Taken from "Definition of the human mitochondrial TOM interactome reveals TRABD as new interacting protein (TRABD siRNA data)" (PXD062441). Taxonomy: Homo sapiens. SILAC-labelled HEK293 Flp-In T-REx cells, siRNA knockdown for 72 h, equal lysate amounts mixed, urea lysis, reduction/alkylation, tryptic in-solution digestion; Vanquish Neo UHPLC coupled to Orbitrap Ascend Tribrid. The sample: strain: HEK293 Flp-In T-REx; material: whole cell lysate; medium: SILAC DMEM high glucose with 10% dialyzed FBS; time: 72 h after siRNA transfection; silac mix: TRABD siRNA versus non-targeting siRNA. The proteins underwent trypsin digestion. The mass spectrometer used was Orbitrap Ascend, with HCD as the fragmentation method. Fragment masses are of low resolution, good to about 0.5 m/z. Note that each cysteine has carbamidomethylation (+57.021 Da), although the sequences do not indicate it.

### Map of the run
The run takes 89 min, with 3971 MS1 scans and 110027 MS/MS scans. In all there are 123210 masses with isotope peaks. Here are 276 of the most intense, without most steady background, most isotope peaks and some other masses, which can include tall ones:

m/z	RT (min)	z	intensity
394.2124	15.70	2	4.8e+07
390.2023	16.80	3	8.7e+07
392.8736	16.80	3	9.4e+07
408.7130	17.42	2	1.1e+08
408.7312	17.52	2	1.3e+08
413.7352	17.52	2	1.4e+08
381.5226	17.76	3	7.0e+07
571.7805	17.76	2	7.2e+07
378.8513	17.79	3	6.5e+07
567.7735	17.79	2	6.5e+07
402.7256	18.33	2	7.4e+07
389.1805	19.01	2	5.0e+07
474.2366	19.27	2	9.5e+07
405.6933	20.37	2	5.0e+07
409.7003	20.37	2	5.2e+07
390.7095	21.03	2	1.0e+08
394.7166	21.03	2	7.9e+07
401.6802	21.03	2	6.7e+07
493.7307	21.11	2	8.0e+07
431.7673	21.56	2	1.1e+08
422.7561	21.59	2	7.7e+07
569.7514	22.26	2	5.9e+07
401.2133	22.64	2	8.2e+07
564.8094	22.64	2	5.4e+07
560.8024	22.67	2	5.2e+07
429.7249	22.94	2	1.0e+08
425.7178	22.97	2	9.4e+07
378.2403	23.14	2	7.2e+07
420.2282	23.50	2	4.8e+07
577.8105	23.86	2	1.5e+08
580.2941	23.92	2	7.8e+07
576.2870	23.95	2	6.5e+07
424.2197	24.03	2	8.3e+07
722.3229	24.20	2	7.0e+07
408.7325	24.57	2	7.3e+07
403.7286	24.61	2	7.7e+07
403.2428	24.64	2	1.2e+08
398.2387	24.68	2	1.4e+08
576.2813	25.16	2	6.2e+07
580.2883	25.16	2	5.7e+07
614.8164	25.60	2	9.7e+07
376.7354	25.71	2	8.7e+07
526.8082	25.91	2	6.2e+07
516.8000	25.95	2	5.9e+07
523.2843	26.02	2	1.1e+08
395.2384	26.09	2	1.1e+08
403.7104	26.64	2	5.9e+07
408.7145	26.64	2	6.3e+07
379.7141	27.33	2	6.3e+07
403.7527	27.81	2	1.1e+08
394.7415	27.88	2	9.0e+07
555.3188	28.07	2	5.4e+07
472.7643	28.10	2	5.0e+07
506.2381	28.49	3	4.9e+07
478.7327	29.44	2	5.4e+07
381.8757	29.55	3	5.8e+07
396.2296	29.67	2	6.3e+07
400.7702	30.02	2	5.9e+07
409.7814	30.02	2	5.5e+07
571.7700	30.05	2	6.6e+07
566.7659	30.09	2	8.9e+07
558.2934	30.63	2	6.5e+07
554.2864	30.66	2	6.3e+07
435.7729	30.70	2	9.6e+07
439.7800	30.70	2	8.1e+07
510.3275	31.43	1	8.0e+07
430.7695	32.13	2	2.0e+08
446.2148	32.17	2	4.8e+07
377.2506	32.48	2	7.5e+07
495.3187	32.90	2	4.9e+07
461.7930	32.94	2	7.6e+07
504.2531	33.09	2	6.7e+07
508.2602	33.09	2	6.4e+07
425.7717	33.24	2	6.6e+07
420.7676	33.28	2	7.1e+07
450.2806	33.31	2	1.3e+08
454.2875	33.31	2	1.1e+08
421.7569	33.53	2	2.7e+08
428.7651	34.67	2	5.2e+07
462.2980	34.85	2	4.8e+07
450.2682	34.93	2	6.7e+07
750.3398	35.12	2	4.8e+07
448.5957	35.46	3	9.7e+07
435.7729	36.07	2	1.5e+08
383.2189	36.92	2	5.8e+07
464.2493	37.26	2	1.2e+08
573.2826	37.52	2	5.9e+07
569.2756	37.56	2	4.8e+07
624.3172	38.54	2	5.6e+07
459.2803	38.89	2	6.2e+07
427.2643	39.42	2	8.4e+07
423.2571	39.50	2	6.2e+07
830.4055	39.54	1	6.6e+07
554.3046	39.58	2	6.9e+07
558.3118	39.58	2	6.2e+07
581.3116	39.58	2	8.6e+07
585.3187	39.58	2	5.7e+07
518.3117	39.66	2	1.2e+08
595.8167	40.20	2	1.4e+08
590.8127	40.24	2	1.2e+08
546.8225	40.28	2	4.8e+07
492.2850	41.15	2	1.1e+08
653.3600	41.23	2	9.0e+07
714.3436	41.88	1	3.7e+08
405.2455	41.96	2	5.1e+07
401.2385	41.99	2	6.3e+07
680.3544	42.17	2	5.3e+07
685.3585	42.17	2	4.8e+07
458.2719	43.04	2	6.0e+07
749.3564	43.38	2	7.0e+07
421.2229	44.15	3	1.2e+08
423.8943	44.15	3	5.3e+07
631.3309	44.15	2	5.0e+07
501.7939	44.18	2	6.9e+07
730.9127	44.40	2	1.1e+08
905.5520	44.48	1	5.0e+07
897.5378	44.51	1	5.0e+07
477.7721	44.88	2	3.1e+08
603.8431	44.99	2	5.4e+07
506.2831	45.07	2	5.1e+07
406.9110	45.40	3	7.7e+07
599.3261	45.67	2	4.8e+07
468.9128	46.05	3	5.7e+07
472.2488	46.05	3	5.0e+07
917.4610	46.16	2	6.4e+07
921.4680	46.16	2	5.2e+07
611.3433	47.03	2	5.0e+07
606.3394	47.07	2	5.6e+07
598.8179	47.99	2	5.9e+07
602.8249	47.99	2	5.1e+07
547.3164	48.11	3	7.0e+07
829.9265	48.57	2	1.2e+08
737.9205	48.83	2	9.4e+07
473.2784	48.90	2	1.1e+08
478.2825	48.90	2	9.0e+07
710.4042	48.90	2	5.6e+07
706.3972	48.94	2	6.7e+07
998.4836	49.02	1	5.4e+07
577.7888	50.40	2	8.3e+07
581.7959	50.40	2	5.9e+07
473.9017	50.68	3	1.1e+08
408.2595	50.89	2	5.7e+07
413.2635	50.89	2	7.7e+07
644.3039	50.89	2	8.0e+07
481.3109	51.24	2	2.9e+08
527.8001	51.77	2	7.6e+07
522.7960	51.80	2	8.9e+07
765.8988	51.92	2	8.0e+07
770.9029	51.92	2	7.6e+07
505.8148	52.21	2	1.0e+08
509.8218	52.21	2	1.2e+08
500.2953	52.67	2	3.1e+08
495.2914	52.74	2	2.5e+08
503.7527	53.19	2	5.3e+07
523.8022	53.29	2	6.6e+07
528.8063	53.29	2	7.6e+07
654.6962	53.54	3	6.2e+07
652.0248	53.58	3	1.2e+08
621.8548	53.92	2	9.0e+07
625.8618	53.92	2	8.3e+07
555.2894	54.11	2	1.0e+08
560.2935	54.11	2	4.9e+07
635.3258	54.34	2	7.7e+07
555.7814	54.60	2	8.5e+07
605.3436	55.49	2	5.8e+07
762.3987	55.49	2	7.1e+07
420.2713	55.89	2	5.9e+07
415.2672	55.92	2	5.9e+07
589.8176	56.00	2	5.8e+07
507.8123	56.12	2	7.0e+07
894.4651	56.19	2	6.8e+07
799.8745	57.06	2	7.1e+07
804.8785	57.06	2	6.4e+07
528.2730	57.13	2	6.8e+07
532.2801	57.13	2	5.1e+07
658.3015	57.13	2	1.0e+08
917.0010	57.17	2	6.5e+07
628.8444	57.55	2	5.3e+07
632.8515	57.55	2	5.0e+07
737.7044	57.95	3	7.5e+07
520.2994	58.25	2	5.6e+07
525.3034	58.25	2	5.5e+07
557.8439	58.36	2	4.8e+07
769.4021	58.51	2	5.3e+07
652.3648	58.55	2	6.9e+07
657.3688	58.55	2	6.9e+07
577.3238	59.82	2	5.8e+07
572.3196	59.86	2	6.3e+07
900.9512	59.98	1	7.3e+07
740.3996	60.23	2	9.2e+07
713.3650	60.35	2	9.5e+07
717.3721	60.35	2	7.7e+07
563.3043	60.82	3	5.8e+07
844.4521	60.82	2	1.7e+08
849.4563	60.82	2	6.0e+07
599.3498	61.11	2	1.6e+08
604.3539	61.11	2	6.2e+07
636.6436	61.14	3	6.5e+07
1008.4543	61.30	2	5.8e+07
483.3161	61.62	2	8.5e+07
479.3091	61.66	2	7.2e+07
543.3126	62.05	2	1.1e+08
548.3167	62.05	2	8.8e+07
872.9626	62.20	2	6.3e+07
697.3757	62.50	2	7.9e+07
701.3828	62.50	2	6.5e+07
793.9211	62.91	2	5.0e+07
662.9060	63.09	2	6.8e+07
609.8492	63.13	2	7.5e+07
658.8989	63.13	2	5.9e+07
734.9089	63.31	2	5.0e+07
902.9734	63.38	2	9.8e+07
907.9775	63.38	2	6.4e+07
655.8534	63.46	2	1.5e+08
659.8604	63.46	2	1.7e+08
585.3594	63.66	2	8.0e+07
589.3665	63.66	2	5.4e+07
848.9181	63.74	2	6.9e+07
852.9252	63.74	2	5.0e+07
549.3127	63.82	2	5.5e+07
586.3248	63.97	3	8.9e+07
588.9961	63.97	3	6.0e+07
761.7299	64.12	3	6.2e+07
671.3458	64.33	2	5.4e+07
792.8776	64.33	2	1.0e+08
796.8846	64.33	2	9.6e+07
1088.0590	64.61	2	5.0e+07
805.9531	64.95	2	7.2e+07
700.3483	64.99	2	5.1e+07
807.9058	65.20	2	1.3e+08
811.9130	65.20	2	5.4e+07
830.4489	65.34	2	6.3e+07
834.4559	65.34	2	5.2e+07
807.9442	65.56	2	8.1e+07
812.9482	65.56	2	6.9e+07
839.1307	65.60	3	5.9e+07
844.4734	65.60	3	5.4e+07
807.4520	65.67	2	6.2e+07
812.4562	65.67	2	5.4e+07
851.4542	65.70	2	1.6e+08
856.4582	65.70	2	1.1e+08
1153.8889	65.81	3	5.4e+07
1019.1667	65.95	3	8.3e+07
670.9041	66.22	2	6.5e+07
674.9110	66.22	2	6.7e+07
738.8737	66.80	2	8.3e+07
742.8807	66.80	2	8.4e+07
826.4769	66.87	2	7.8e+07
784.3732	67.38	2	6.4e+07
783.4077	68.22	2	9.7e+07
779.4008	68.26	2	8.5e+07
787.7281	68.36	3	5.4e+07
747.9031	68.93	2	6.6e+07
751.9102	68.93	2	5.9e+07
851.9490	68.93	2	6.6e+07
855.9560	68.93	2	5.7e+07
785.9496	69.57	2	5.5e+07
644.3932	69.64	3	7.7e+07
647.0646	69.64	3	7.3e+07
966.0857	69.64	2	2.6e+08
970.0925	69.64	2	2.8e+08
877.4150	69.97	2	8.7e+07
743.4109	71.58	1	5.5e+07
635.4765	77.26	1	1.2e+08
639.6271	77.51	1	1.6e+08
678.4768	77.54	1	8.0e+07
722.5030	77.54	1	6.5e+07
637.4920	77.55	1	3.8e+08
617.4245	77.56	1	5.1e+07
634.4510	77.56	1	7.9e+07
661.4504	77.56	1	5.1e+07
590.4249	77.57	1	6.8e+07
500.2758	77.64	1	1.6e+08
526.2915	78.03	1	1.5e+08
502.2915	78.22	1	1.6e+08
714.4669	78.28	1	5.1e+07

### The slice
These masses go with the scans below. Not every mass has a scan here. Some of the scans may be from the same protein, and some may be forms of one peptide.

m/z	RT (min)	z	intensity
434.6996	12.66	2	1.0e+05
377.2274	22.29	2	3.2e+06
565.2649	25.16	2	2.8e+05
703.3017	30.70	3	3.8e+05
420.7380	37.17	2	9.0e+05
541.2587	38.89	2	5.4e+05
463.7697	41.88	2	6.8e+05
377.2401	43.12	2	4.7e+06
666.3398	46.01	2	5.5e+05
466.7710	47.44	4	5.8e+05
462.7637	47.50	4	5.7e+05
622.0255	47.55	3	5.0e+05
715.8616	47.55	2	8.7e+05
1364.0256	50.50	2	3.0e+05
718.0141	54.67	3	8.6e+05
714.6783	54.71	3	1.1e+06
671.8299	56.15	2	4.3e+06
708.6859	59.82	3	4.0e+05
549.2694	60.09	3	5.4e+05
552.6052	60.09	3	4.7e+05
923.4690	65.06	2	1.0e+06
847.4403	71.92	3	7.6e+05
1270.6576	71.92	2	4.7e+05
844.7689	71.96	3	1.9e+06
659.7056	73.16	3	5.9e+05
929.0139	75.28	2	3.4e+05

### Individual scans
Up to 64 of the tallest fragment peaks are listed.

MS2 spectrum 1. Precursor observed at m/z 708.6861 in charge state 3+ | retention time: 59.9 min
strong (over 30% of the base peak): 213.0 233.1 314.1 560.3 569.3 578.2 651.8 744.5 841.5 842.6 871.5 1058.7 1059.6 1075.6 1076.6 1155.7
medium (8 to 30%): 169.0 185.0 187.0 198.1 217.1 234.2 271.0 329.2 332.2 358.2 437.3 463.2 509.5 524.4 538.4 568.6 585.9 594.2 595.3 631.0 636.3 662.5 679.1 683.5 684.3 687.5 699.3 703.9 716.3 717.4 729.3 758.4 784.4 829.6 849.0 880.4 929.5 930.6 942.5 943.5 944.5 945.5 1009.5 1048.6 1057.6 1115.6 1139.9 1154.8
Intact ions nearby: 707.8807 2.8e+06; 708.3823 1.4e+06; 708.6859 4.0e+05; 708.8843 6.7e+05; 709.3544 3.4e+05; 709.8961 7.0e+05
ID: GAALDVHESEPFSFSQGPLK(+8.01) - low
Protein: C-terminal-binding protein 1 (CTBP1, Q13363), if the peptide is right
Peak annotations: 744.5 -> b14^2; 784.4 -> y7; 849.0 -> y15^2; 871.5 -> y8; 880.4 -> b9 or b17^2; 1009.5 -> b10; 1115.6 -> y10

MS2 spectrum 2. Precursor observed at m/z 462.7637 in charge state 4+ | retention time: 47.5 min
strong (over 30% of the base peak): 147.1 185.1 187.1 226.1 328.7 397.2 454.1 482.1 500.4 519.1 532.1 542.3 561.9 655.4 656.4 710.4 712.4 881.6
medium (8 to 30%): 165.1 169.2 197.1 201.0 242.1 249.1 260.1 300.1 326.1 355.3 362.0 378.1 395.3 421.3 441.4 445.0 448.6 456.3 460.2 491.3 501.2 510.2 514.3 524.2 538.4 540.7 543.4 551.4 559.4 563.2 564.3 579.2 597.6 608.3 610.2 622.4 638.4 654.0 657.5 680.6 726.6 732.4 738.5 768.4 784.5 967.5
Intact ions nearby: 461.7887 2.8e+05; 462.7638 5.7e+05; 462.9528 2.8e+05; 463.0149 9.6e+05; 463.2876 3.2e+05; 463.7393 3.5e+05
ID: FQEHIIQAPKPVEAIK - very high
Protein: Cysteine and histidine-rich domain-containing protein 1 (CHORDC1, Q9UHD1)
Peak annotations: 147.1 -> y1; 260.1 -> y2; 441.4 -> y8^2; 460.2 -> y4; 482.1 -> y13^3; 514.3 -> a4; 542.3 -> b4; 543.4 -> b4+i; 559.4 -> y5; 597.6 -> y11^2; 638.4 -> b5-NH3 or y6-H2O; 654.0 -> y12^2; 655.4 -> b5; 656.4 -> y6; 657.5 -> y6+i; 768.4 -> b6; 784.5 -> y7; 881.6 -> y8; 967.5 -> b8

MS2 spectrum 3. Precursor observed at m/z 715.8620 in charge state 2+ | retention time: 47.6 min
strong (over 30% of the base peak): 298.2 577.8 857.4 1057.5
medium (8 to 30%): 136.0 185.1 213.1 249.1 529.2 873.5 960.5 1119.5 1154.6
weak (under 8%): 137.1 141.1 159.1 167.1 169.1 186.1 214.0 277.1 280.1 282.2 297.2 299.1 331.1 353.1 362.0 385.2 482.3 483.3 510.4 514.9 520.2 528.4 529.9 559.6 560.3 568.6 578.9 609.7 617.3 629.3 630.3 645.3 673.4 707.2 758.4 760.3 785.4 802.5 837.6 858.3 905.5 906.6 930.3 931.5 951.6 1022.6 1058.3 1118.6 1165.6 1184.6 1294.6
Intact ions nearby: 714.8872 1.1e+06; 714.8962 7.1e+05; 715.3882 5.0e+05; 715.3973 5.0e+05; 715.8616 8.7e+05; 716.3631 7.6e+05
ID: LYPPSAEYPDLR(+10.01) - very high
Protein: Creatine kinase U-type, mitochondrial (CKMT1A, P12532)
Peak annotations: 136.0 -> immonium Y; 167.1 -> y1-H2O; 185.1 -> y1; 249.1 -> a2; 277.1 -> b2; 298.2 -> y2; 510.4 -> y4; 529.2 -> y9^2; 577.8 -> y10^2; 629.3 -> b6; 673.4 -> y5; 758.4 -> b7; 785.4 -> y6-NH3; 802.5 -> y6; 873.5 -> y7; 960.5 -> y8; 1057.5 -> y9; 1058.3 -> y9+i; 1154.6 -> y10

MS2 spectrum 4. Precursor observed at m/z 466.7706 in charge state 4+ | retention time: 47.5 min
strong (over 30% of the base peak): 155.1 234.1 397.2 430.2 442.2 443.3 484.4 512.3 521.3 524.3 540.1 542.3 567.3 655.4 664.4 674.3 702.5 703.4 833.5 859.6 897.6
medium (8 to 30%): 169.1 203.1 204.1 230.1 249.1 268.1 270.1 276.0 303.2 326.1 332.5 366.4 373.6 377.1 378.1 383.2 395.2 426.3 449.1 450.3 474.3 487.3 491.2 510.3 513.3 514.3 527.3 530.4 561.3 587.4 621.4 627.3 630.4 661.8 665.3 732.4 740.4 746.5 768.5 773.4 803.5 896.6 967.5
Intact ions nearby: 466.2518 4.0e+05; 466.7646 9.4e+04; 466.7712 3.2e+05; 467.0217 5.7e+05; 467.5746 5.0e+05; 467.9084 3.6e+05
Against scan 2, this peptide measures about 16.03 Da heavier. Recurring here: that scan's b4, b5, b6 and b8. Shifted by that mass: that scan's y8 to 897.6.
ID: FQEHIIQAPK(+8.01)PVEAIK(+8.01) - very high
Protein: Cysteine and histidine-rich domain-containing protein 1 (CHORDC1, Q9UHD1)
Peak annotations: 155.1 -> y1; 268.1 -> y2; 377.1 -> a3; 450.3 -> y4-H2O; 484.4 -> b8^2; 542.3 -> b4; 567.3 -> y5; 627.3 -> a5; 655.4 -> b5; 664.4 -> y6; 665.3 -> y6+i; 768.5 -> b6; 896.6 -> b7; 897.6 -> y8; 967.5 -> b8

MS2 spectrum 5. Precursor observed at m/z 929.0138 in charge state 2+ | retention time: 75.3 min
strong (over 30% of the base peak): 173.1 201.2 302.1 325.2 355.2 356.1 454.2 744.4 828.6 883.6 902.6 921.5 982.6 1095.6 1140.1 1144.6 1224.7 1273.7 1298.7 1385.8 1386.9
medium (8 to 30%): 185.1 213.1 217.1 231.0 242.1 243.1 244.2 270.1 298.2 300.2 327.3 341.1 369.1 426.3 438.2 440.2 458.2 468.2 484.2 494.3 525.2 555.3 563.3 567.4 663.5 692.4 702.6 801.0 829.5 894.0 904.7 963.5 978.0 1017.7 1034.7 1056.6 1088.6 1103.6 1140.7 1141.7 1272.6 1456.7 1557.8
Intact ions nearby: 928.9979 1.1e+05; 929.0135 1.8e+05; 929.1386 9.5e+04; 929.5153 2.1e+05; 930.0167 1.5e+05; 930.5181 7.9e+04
ID: SLVTASPLWASFLESLK(+8.01) - very high
Protein: Protein ecdysoneless homolog (ECD, O95905)
Peak annotations: 173.1 -> a2; 201.2 -> b2; 300.2 -> b3; 355.2 -> y3; 356.1 -> y3+i; 454.2 -> b5-H2O; 484.2 -> y4; 744.4 -> y6; 902.6 -> y8; 1088.6 -> y9; 1095.6 -> b11-H2O; 1298.7 -> y11; 1385.8 -> y12; 1386.9 -> y12+i; 1456.7 -> y13; 1557.8 -> y14

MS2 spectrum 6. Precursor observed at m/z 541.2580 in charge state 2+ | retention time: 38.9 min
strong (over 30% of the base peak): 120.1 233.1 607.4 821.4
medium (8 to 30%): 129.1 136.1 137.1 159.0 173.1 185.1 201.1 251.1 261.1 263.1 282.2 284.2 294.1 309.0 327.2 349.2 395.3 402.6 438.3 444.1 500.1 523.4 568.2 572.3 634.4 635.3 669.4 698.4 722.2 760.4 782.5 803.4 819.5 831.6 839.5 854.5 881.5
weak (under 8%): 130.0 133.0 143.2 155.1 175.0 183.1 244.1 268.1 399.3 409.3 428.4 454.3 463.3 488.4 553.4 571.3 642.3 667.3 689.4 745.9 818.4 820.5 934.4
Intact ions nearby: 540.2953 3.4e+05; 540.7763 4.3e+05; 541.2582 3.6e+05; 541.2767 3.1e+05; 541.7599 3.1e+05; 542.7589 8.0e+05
ID: FIVDYCEK(+8.01) - very high
Protein: KIF-binding protein (KIFBP, Q96EK5)
Peak annotations: 136.1 -> immonium Y; 155.1 -> y1; 233.1 -> a2; 261.1 -> b2; 284.2 -> y2; 444.1 -> y3; 607.4 -> y4; 722.2 -> y5; 821.4 -> y6; 934.4 -> y7

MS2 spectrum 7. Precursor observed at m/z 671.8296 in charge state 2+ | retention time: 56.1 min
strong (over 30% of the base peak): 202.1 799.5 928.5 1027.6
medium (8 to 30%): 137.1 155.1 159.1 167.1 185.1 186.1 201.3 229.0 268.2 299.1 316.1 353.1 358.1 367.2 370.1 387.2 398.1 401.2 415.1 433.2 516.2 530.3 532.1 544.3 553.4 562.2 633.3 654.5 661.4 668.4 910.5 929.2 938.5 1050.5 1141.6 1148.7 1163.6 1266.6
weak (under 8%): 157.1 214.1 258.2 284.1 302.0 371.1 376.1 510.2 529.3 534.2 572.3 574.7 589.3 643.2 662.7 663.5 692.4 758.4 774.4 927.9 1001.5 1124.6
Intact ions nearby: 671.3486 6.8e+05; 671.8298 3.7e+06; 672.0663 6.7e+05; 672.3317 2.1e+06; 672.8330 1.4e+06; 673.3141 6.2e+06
ID: SNNVEMDWVLK(+8.01) - very high
Protein: Heterogeneous nuclear ribonucleoprotein H (HNRNPH1, P31943)
Peak annotations: 137.1 -> y1-H2O; 155.1 -> y1; 159.1 -> immonium W; 185.1 -> b2-NH3; 202.1 -> b2; 268.2 -> y2; 299.1 -> b3-NH3; 316.1 -> b3; 367.2 -> y3; 387.2 -> a4; 398.1 -> b4-NH3; 415.1 -> b4; 544.3 -> b5; 553.4 -> y4; 668.4 -> y5; 799.5 -> y6; 910.5 -> y7-H2O; 928.5 -> y7; 1027.6 -> y8; 1124.6 -> y9-NH3; 1141.6 -> y9

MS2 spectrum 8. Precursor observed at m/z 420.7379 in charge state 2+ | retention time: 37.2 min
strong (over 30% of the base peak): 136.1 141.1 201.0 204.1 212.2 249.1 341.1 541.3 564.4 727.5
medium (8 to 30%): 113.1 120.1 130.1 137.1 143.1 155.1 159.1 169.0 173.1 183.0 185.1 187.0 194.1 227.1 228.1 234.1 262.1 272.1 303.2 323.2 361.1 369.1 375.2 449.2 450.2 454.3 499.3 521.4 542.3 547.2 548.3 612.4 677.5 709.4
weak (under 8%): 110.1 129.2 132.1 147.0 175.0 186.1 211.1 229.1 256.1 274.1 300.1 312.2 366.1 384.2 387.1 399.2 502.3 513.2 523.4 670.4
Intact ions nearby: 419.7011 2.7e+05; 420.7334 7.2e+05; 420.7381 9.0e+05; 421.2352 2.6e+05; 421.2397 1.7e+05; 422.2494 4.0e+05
ID: IWSLEGK(+8.01) - very high
Protein: Ribosome biogenesis protein WDR12 (WDR12, Q9GZL7)
Peak annotations: 155.1 -> y1; 159.1 -> immonium W; 194.1 -> y2-H2O; 212.2 -> y2; 272.1 -> a2; 300.1 -> b2; 323.2 -> y3-H2O; 341.1 -> y3; 369.1 -> b3-H2O; 387.1 -> b3; 454.3 -> y4; 523.4 -> y5-H2O; 541.3 -> y5; 542.3 -> y5+i; 727.5 -> y6

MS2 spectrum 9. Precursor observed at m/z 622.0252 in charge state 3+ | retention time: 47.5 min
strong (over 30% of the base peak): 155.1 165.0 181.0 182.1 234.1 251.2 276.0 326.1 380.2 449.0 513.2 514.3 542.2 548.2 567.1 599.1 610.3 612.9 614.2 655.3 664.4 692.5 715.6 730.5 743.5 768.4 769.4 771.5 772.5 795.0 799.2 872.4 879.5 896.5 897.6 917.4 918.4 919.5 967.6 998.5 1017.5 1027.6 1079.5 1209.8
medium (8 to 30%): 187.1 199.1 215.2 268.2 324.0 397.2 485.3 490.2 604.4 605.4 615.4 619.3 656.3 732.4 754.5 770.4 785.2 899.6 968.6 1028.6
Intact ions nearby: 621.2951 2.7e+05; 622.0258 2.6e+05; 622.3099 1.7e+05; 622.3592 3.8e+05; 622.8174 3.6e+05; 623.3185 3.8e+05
The same neutral mass as scan 4, in a different charge state and at about the same time. Recurring here: scan 4's b4, b5, b6, b7, y1, y2, y6 and y8.
ID: FQEHIIQAPK(+8.01)PVEAIK(+8.01) - very high
Protein: Cysteine and histidine-rich domain-containing protein 1 (CHORDC1, Q9UHD1)
Peak annotations: 155.1 -> y1; 268.2 -> y2; 276.0 -> b2; 485.3 -> y9^2; 542.2 -> b4; 605.4 -> y11^2; 655.3 -> b5; 656.3 -> b5+i; 664.4 -> y6; 730.5 -> y13^2; 754.5 -> b13-H2O^2; 768.4 -> b6; 795.0 -> y14^2; 799.2 -> b14^2; 896.5 -> b7; 897.6 -> y8; 1209.8 -> y11

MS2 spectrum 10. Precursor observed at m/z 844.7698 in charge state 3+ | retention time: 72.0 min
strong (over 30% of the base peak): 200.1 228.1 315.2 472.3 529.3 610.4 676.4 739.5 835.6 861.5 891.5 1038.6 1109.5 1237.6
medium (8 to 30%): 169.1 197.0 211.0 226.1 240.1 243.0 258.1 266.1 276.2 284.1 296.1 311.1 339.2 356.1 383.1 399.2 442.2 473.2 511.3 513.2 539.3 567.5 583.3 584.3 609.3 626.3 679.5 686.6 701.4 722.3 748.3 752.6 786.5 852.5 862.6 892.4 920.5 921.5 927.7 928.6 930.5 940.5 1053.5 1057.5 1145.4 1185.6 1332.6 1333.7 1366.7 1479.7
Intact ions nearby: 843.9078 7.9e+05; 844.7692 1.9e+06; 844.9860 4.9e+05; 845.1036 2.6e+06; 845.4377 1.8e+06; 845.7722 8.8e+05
ID: NLSPVVSNELLEQAFSQFGPVEK - very high
Protein: Paraspeckle component 1 (PSPC1, Q8WXF1)
Peak annotations: 200.1 -> a2; 211.0 -> b2-NH3; 228.1 -> b2; 258.1 -> y2-H2O; 276.2 -> y2; 315.2 -> b3; 472.3 -> y4; 473.2 -> y4+i; 511.3 -> b5; 529.3 -> y5; 584.3 -> b11^2; 610.4 -> b6; 676.4 -> y6; 852.5 -> y15-H2O^2; 861.5 -> y15^2; 891.5 -> y8; 892.4 -> y8+i; 940.5 -> b9; 1038.6 -> y9; 1053.5 -> b10; 1109.5 -> y10; 1237.6 -> y11; 1366.7 -> y12; 1479.7 -> y13

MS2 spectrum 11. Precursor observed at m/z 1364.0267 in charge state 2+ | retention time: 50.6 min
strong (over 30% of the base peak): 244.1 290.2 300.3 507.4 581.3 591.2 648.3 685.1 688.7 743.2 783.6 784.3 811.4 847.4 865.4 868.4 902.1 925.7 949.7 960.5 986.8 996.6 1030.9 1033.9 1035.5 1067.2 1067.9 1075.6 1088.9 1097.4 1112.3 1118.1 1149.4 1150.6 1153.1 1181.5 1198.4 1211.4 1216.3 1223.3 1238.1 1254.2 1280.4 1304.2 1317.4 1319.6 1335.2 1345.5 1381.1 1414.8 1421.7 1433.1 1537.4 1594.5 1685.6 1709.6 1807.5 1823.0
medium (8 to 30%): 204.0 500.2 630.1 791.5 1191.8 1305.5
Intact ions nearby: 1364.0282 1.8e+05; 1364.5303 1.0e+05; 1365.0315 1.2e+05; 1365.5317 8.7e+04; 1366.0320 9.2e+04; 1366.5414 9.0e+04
ID: GAYGGGYGGYDDYNGYNDGYGFGSDR(+10.01) - high
Protein: Heterogeneous nuclear ribonucleoprotein H (HNRNPH1, P31943)
Peak annotations: 300.3 -> y2; 591.2 -> y5; 630.1 -> y6-H2O; 648.3 -> y6; 811.4 -> y7; 868.4 -> y8; 1097.4 -> y10; 1317.4 -> y12; 1594.5 -> y14; 1709.6 -> y15

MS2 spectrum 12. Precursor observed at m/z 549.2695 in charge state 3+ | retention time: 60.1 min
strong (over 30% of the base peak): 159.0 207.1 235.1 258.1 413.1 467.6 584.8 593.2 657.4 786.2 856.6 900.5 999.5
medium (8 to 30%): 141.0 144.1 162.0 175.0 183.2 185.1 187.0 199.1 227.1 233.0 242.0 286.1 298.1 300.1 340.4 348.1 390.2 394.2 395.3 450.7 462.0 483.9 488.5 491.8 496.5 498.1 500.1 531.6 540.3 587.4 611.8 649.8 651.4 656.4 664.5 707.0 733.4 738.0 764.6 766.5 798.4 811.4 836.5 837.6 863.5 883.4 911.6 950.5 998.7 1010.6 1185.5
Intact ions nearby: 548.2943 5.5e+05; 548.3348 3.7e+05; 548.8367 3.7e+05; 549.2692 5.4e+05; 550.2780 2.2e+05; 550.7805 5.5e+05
ID: SFLIWVNEEDHTR - very high
Protein: Creatine kinase U-type, mitochondrial (CKMT1A, P12532)
Peak annotations: 159.0 -> immonium W; 175.0 -> y1; 207.1 -> a2; 235.1 -> b2; 348.1 -> b3; 395.3 -> y3-H2O; 413.1 -> y3; 450.7 -> y7^2; 500.1 -> y8^2; 593.2 -> y9^2; 649.8 -> y10^2; 657.4 -> y5; 786.2 -> y6; 900.5 -> y7; 999.5 -> y8; 1185.5 -> y9

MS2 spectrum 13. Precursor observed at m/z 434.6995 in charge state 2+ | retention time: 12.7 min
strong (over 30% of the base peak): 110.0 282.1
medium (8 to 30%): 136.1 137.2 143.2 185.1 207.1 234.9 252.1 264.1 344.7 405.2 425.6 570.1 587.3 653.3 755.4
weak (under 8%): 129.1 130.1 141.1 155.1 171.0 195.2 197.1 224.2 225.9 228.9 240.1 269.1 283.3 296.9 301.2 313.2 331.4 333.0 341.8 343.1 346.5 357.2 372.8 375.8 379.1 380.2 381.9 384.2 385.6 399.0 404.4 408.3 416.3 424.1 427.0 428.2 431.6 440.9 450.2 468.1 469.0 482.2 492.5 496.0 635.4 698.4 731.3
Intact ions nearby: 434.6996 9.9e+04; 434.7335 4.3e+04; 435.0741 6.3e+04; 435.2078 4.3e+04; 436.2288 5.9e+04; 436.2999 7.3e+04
ID: HNGYDPR(+10.01) - high
Protein: Creatine kinase U-type, mitochondrial (CKMT1A, P12532) (or a close relative)
Peak annotations: 136.1 -> immonium Y; 185.1 -> y1; 224.2 -> a2; 234.9 -> b2-NH3; 252.1 -> b2; 264.1 -> y2-H2O; 282.1 -> y2; 380.2 -> y3-NH3; 425.6 -> prec-H2O^2; 570.1 -> b5-NH3; 587.3 -> b5; 731.3 -> y6

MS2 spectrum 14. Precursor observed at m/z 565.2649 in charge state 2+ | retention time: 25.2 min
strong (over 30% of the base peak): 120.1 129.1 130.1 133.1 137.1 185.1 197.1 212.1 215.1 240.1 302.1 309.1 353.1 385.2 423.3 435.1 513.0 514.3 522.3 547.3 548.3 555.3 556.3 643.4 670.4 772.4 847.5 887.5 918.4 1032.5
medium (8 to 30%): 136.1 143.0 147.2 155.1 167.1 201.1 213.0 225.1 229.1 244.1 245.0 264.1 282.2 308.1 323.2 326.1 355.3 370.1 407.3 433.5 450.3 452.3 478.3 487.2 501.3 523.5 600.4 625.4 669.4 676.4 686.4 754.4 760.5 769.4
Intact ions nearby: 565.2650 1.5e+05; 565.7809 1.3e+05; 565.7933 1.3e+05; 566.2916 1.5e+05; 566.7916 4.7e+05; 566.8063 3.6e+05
ID: ELDEEESIR(+10.01) - very high
Protein: KIF-binding protein (KIFBP, Q96EK5)
Peak annotations: 167.1 -> y1-H2O; 185.1 -> y1; 215.1 -> a2; 385.2 -> y3; 487.2 -> b4; 514.3 -> y4; 556.3 -> prec-H2O^2; 643.4 -> y5; 754.4 -> y6-H2O; 772.4 -> y6; 887.5 -> y7

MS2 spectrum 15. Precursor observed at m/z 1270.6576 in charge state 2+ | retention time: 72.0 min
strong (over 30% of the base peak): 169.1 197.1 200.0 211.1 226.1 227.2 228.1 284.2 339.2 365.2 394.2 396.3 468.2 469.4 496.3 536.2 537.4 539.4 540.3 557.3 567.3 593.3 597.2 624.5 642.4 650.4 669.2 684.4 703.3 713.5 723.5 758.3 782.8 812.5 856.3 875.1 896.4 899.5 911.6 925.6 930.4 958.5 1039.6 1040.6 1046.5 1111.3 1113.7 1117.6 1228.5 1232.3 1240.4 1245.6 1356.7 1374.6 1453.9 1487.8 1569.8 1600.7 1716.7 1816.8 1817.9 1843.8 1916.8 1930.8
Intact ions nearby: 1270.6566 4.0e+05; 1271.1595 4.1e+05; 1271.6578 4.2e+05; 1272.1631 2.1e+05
Against scan 10, the neutral mass is about 8.01 Da heavier. The peaks in common include scan 10's b2. Shifted by that mass: scan 10's y2 to 284.2, y5 to 537.4, y6 to 684.4, y8 to 899.5, y9 to 1046.5.
ID: NLSPVVSNELLEQAFSQFGPVEK(+8.01) - very high
Protein: Paraspeckle component 1 (PSPC1, Q8WXF1)
Peak annotations: 200.0 -> a2; 211.1 -> b2-NH3; 228.1 -> b2; 284.2 -> y2; 394.2 -> b4-H2O; 537.4 -> y5; 593.3 -> b6-NH3; 684.4 -> y6; 812.5 -> y7; 899.5 -> y8; 1046.5 -> y9; 1113.7 -> y20^2; 1117.6 -> y10; 1245.6 -> y11; 1374.6 -> y12; 1487.8 -> y13; 1600.7 -> y14; 1843.8 -> y16; 1930.8 -> y17

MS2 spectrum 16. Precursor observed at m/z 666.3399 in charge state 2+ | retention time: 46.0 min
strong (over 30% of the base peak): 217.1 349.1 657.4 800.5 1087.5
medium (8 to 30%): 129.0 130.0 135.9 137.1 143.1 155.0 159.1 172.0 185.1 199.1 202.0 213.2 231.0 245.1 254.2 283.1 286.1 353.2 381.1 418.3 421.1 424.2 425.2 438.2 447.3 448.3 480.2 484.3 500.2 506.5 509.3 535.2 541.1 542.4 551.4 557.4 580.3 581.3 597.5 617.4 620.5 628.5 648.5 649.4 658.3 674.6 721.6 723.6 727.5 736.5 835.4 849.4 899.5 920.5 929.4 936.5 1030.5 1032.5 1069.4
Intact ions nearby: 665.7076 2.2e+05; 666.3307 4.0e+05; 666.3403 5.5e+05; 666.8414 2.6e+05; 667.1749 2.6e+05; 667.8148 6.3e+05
ID: MLGTEGGEGFVVK(+8.01) - very high
Protein: Heterogeneous nuclear ribonucleoprotein H (HNRNPH1, P31943)
Peak annotations: 137.1 -> y1-H2O; 155.0 -> y1; 217.1 -> a2; 245.1 -> b2; 254.2 -> y2; 353.2 -> y3; 500.2 -> y4; 557.4 -> y5; 657.4 -> prec-H2O^2; 800.5 -> y8; 929.4 -> y9; 1030.5 -> y10; 1087.5 -> y11

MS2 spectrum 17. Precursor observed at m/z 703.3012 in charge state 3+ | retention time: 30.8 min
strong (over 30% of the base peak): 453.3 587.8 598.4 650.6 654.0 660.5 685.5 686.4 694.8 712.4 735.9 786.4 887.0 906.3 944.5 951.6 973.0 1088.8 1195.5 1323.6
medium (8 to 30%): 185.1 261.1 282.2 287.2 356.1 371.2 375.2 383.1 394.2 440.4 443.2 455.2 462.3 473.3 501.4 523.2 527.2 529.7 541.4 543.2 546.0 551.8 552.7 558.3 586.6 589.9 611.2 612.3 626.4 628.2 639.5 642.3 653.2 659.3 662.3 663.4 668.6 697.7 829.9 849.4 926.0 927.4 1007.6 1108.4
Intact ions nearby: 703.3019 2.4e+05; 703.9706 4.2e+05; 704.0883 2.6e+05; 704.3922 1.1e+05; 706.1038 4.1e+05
ID: YGDGGSTFQSTTGHCVHMR(+10.01) - very high
Protein: Heterogeneous nuclear ribonucleoprotein H (HNRNPH1, P31943)
Peak annotations: 185.1 -> y1; 375.2 -> b4-H2O; 453.3 -> y3; 598.4 -> y10^2; 662.3 -> y11^2; 712.4 -> y5; 735.9 -> y12^2; 786.4 -> y13^2; 829.9 -> y14^2; 849.4 -> y6; 887.0 -> y16^2; 906.3 -> y7; 944.5 -> y17^2; 973.0 -> y18^2; 1007.6 -> y8; 1108.4 -> y9; 1195.5 -> y10; 1323.6 -> y11

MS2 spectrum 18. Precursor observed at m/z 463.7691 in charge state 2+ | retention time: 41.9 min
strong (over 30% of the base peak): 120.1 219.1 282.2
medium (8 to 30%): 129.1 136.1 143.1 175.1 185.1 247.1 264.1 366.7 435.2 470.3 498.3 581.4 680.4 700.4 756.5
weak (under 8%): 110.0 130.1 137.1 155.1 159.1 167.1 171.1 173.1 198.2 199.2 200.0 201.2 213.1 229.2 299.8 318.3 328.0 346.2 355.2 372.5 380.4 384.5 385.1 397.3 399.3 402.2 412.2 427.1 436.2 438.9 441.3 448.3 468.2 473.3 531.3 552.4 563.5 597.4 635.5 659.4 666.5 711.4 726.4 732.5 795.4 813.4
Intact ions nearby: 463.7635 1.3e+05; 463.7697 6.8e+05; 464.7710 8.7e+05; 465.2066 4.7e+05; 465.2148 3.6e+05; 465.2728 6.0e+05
ID: FVVLADPR(+10.01) - very high
Protein: Trafficking protein particle complex subunit 4 (TRAPPC4, Q9Y296)
Peak annotations: 167.1 -> y1-H2O; 185.1 -> y1; 219.1 -> a2; 229.2 -> b2-H2O; 247.1 -> b2; 264.1 -> y2-H2O; 282.2 -> y2; 318.3 -> a3; 346.2 -> b3; 397.3 -> y3; 441.3 -> b4-H2O; 468.2 -> y4; 581.4 -> y5; 680.4 -> y6

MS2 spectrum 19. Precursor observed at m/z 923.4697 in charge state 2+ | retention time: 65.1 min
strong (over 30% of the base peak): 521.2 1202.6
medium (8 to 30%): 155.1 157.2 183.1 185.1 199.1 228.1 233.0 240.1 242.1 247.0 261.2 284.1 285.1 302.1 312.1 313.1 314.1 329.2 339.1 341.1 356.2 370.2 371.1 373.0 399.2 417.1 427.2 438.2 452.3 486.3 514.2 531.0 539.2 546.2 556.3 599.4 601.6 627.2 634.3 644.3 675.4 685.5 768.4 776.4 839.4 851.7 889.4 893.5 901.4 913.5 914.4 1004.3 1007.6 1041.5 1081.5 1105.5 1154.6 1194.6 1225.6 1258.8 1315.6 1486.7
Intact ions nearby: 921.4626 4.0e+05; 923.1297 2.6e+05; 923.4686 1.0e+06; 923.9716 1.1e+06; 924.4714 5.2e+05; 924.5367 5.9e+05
ID: LFVGNLPTDITEEDFK(+8.01) - very high
Protein: Paraspeckle component 1 (PSPC1, Q8WXF1)
Peak annotations: 155.1 -> y1; 261.2 -> b2; 284.1 -> y2-H2O; 302.1 -> y2; 399.2 -> b4-H2O or y3-H2O; 417.1 -> y3 or b4; 514.2 -> b5-NH3; 546.2 -> y4; 644.3 -> b6; 675.4 -> y5; 776.4 -> y6; 889.4 -> y7; 1105.5 -> y9; 1154.6 -> b11-NH3; 1202.6 -> y10; 1315.6 -> y11; 1486.7 -> y13

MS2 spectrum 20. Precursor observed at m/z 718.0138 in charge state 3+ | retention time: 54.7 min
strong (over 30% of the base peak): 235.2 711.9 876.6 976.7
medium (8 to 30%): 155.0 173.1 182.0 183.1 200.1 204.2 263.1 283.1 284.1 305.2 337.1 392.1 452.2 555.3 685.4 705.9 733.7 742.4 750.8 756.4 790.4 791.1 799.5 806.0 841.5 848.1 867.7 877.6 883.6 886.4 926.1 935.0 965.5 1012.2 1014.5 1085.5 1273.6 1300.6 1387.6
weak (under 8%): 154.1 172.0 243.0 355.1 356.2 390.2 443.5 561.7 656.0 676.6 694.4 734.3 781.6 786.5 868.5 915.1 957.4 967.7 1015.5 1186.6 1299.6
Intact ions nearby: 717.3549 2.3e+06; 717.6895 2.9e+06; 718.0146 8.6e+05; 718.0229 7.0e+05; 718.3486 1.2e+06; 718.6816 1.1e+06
ID: YVELFLNSTAGASGGAYEHR(+10.01) - very high
Protein: Heterogeneous nuclear ribonucleoprotein H (HNRNPH1, P31943)
Peak annotations: 235.2 -> a2; 263.1 -> b2; 305.2 -> y2-NH3; 392.1 -> b3; 685.4 -> y5; 694.4 -> y14^2; 705.9 -> b14^2; 711.9 -> prec-H2O^3; 734.3 -> b15^2; 742.4 -> y6; 750.8 -> y15^2; 799.5 -> y7; 886.4 -> y8; 957.4 -> y9; 1014.5 -> y10; 1015.5 -> y10+i; 1085.5 -> y11; 1186.6 -> y12; 1273.6 -> y13; 1387.6 -> y14

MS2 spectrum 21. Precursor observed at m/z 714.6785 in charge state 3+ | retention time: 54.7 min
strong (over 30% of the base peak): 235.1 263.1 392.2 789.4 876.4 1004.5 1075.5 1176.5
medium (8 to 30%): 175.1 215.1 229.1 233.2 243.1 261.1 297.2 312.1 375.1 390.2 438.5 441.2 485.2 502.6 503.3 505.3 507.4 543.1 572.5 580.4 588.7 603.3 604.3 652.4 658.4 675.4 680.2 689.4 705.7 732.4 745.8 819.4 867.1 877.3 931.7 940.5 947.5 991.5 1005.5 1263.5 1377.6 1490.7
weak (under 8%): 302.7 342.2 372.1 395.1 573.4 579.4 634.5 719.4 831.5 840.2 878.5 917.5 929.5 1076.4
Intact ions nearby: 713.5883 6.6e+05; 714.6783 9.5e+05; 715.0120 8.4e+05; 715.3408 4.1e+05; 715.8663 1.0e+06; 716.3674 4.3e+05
Relative to scan 20, the neutral mass is about 10.01 Da lighter. Recurring here: that scan's b2, b3 and b14^2. Shifted by that mass: that scan's y5 to 675.4, y6 to 732.4, y7 to 789.4, y8 to 876.4, y9 to 947.5.
ID: YVELFLNSTAGASGGAYEHR - very high
Protein: Heterogeneous nuclear ribonucleoprotein H (HNRNPH1, P31943)
Peak annotations: 175.1 -> y1; 235.1 -> a2; 263.1 -> b2; 302.7 -> y4^2; 312.1 -> y2; 392.2 -> b3; 395.1 -> y7^2; 441.2 -> y3; 502.6 -> y10^2; 505.3 -> b4; 588.7 -> y12^2; 604.3 -> y4; 652.4 -> b5; 658.4 -> y5-NH3; 675.4 -> y5; 689.4 -> y14^2; 705.7 -> b14^2; 732.4 -> y6; 745.8 -> y15^2; 789.4 -> y7; 819.4 -> y16^2; 867.1 -> y17-H2O^2; 876.4 -> y8; 877.3 -> y8+i; 929.5 -> y9-H2O; 940.5 -> y18^2; 947.5 -> y9; 1004.5 -> y10; 1005.5 -> y10+i; 1075.5 -> y11; 1076.4 -> y11+i; 1176.5 -> y12; 1263.5 -> y13; 1377.6 -> y14; 1490.7 -> y15

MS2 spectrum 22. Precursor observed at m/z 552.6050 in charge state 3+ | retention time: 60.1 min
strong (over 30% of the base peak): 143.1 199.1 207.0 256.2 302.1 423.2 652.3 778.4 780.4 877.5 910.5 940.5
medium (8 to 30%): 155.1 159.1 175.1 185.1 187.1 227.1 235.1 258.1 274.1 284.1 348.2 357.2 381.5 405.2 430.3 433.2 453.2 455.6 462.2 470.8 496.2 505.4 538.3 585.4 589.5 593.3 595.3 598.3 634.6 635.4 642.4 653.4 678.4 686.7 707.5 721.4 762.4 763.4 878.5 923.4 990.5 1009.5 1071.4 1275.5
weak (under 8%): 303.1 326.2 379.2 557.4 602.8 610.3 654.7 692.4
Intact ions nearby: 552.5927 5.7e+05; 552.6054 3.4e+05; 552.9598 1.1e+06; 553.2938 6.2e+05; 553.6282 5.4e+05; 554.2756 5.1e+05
Relative to scan 12, the neutral mass is about 10.01 Da heavier. The peaks in common include scan 12's b2 and b3. Moved by the same mass, divided by the ion's charge: scan 12's y1 to 185.1, y3 to 423.2, y7 to 910.5, y7^2 to 455.6, y8 to 1009.5.
ID: SFLIWVNEEDHTR(+10.01) - very high
Protein: Creatine kinase U-type, mitochondrial (CKMT1A, P12532)
Peak annotations: 159.1 -> immonium W; 185.1 -> y1; 207.0 -> a2; 235.1 -> b2; 348.2 -> b3; 405.2 -> y3-H2O; 423.2 -> y3; 455.6 -> y7^2; 505.4 -> y8^2; 538.3 -> y4; 598.3 -> y9^2; 654.7 -> y10^2; 910.5 -> y7; 1009.5 -> y8

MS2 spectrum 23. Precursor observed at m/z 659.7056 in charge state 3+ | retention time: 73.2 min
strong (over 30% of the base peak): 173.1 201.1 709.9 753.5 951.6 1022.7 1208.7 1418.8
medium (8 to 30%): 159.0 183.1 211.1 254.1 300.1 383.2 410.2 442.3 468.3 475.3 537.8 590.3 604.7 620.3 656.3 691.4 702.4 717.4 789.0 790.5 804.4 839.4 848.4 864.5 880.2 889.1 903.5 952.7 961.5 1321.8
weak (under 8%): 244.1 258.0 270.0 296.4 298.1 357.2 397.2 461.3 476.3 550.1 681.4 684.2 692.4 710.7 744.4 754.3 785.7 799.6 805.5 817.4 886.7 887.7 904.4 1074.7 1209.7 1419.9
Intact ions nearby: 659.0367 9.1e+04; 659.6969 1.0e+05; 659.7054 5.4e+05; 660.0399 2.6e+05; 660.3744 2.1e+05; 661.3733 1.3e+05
Against scan 5, the neutral mass is about 120.08 Da heavier. Shared peaks include that scan's b2 and b3. Moved by the same mass: scan 5's y3 to 475.3 (y4 here), y6 to 864.5 (y7 here), y8 to 1022.7 (y9 here), y9 to 1208.7 (y10 here), y11 to 1418.8 (y12 here).
ID: SLVTASPLWASFLESLKK - very high
Protein: Protein ecdysoneless homolog (ECD, O95905)
Peak annotations: 159.0 -> immonium W; 173.1 -> a2; 183.1 -> b2-H2O; 201.1 -> b2; 300.1 -> b3; 383.2 -> b4-H2O; 475.3 -> y4; 604.7 -> y10^2; 656.3 -> b7; 709.9 -> y12^2; 717.4 -> y6; 744.4 -> y13-H2O^2; 753.5 -> y13^2; 789.0 -> y14^2; 839.4 -> y15^2; 864.5 -> y7; 880.2 -> y16-H2O^2; 889.1 -> y16^2; 951.6 -> y8; 952.7 -> y8+i; 1022.7 -> y9; 1208.7 -> y10; 1209.7 -> y10+i; 1321.8 -> y11; 1418.8 -> y12; 1419.9 -> y12+i

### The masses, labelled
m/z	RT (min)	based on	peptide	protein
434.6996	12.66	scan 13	HNGYDPR(+10.01)	CKMT1A (or a close relative)
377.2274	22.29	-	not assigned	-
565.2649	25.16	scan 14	ELDEEESIR(+10.01)	KIFBP
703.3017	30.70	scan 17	YGDGGSTFQSTTGHCVHMR(+10.01)	HNRNPH1
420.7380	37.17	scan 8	IWSLEGK(+8.01)	WDR12
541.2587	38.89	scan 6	FIVDYCEK(+8.01)	KIFBP
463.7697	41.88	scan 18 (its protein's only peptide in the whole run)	FVVLADPR(+10.01)	TRAPPC4 (rests on one peptide)
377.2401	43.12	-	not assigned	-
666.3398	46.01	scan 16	MLGTEGGEGFVVK(+8.01)	HNRNPH1
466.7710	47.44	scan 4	FQEHIIQAPK(+8.01)PVEAIK(+8.01)	CHORDC1
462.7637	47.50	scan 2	FQEHIIQAPKPVEAIK	CHORDC1
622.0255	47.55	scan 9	FQEHIIQAPK(+8.01)PVEAIK(+8.01)	CHORDC1
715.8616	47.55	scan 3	LYPPSAEYPDLR(+10.01)	CKMT1A
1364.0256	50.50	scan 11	GAYGGGYGGYDDYNGYNDGYGFGSDR(+10.01)	HNRNPH1
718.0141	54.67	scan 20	YVELFLNSTAGASGGAYEHR(+10.01)	HNRNPH1
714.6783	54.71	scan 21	YVELFLNSTAGASGGAYEHR	HNRNPH1
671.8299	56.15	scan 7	SNNVEMDWVLK(+8.01)	HNRNPH1
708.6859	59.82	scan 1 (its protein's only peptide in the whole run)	GAALDVHESEPFSFSQGPLK(+8.01) (only a guess)	CTBP1, if the peptide is right (rests on one peptide)
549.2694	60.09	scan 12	SFLIWVNEEDHTR	CKMT1A
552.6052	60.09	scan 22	SFLIWVNEEDHTR(+10.01)	CKMT1A
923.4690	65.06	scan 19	LFVGNLPTDITEEDFK(+8.01)	PSPC1
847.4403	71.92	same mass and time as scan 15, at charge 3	NLSPVVSNELLEQAFSQFGPVEK(+8.01)	PSPC1
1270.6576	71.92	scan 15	NLSPVVSNELLEQAFSQFGPVEK(+8.01)	PSPC1
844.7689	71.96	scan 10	NLSPVVSNELLEQAFSQFGPVEK	PSPC1
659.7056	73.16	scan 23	SLVTASPLWASFLESLKK	ECD
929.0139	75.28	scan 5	SLVTASPLWASFLESLK(+8.01)	ECD

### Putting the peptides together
- Scans 3, 12, 13 and 22: 3 peptides of Creatine kinase U-type, mitochondrial (CKMT1A, P12532). These scans cover residues 46-57, 130-136 and 257-269 of its 417 residues. 1 of the peptides could also come from a close relative.
- Scans 5 and 23: 2 peptides of Protein ecdysoneless homolog (ECD, O95905). These scans cover residues 325-342 of its 644 residues.
- Scans 6 and 14: 2 peptides of KIF-binding protein (KIFBP, Q96EK5). These scans cover residues 351-359 and 578-585 of its 621 residues.
- Scans 7, 11, 16, 17, 20 and 21: 5 peptides of Heterogeneous nuclear ribonucleoprotein H (HNRNPH1, P31943). These scans cover residues 2-14, 88-98, 234-259, 276-294 and 356-375 of its 449 residues.
- Scans 10, 15 and 19: 2 peptides of Paraspeckle component 1 (PSPC1, Q8WXF1). These scans cover residues 84-99 and 162-184 of its 523 residues.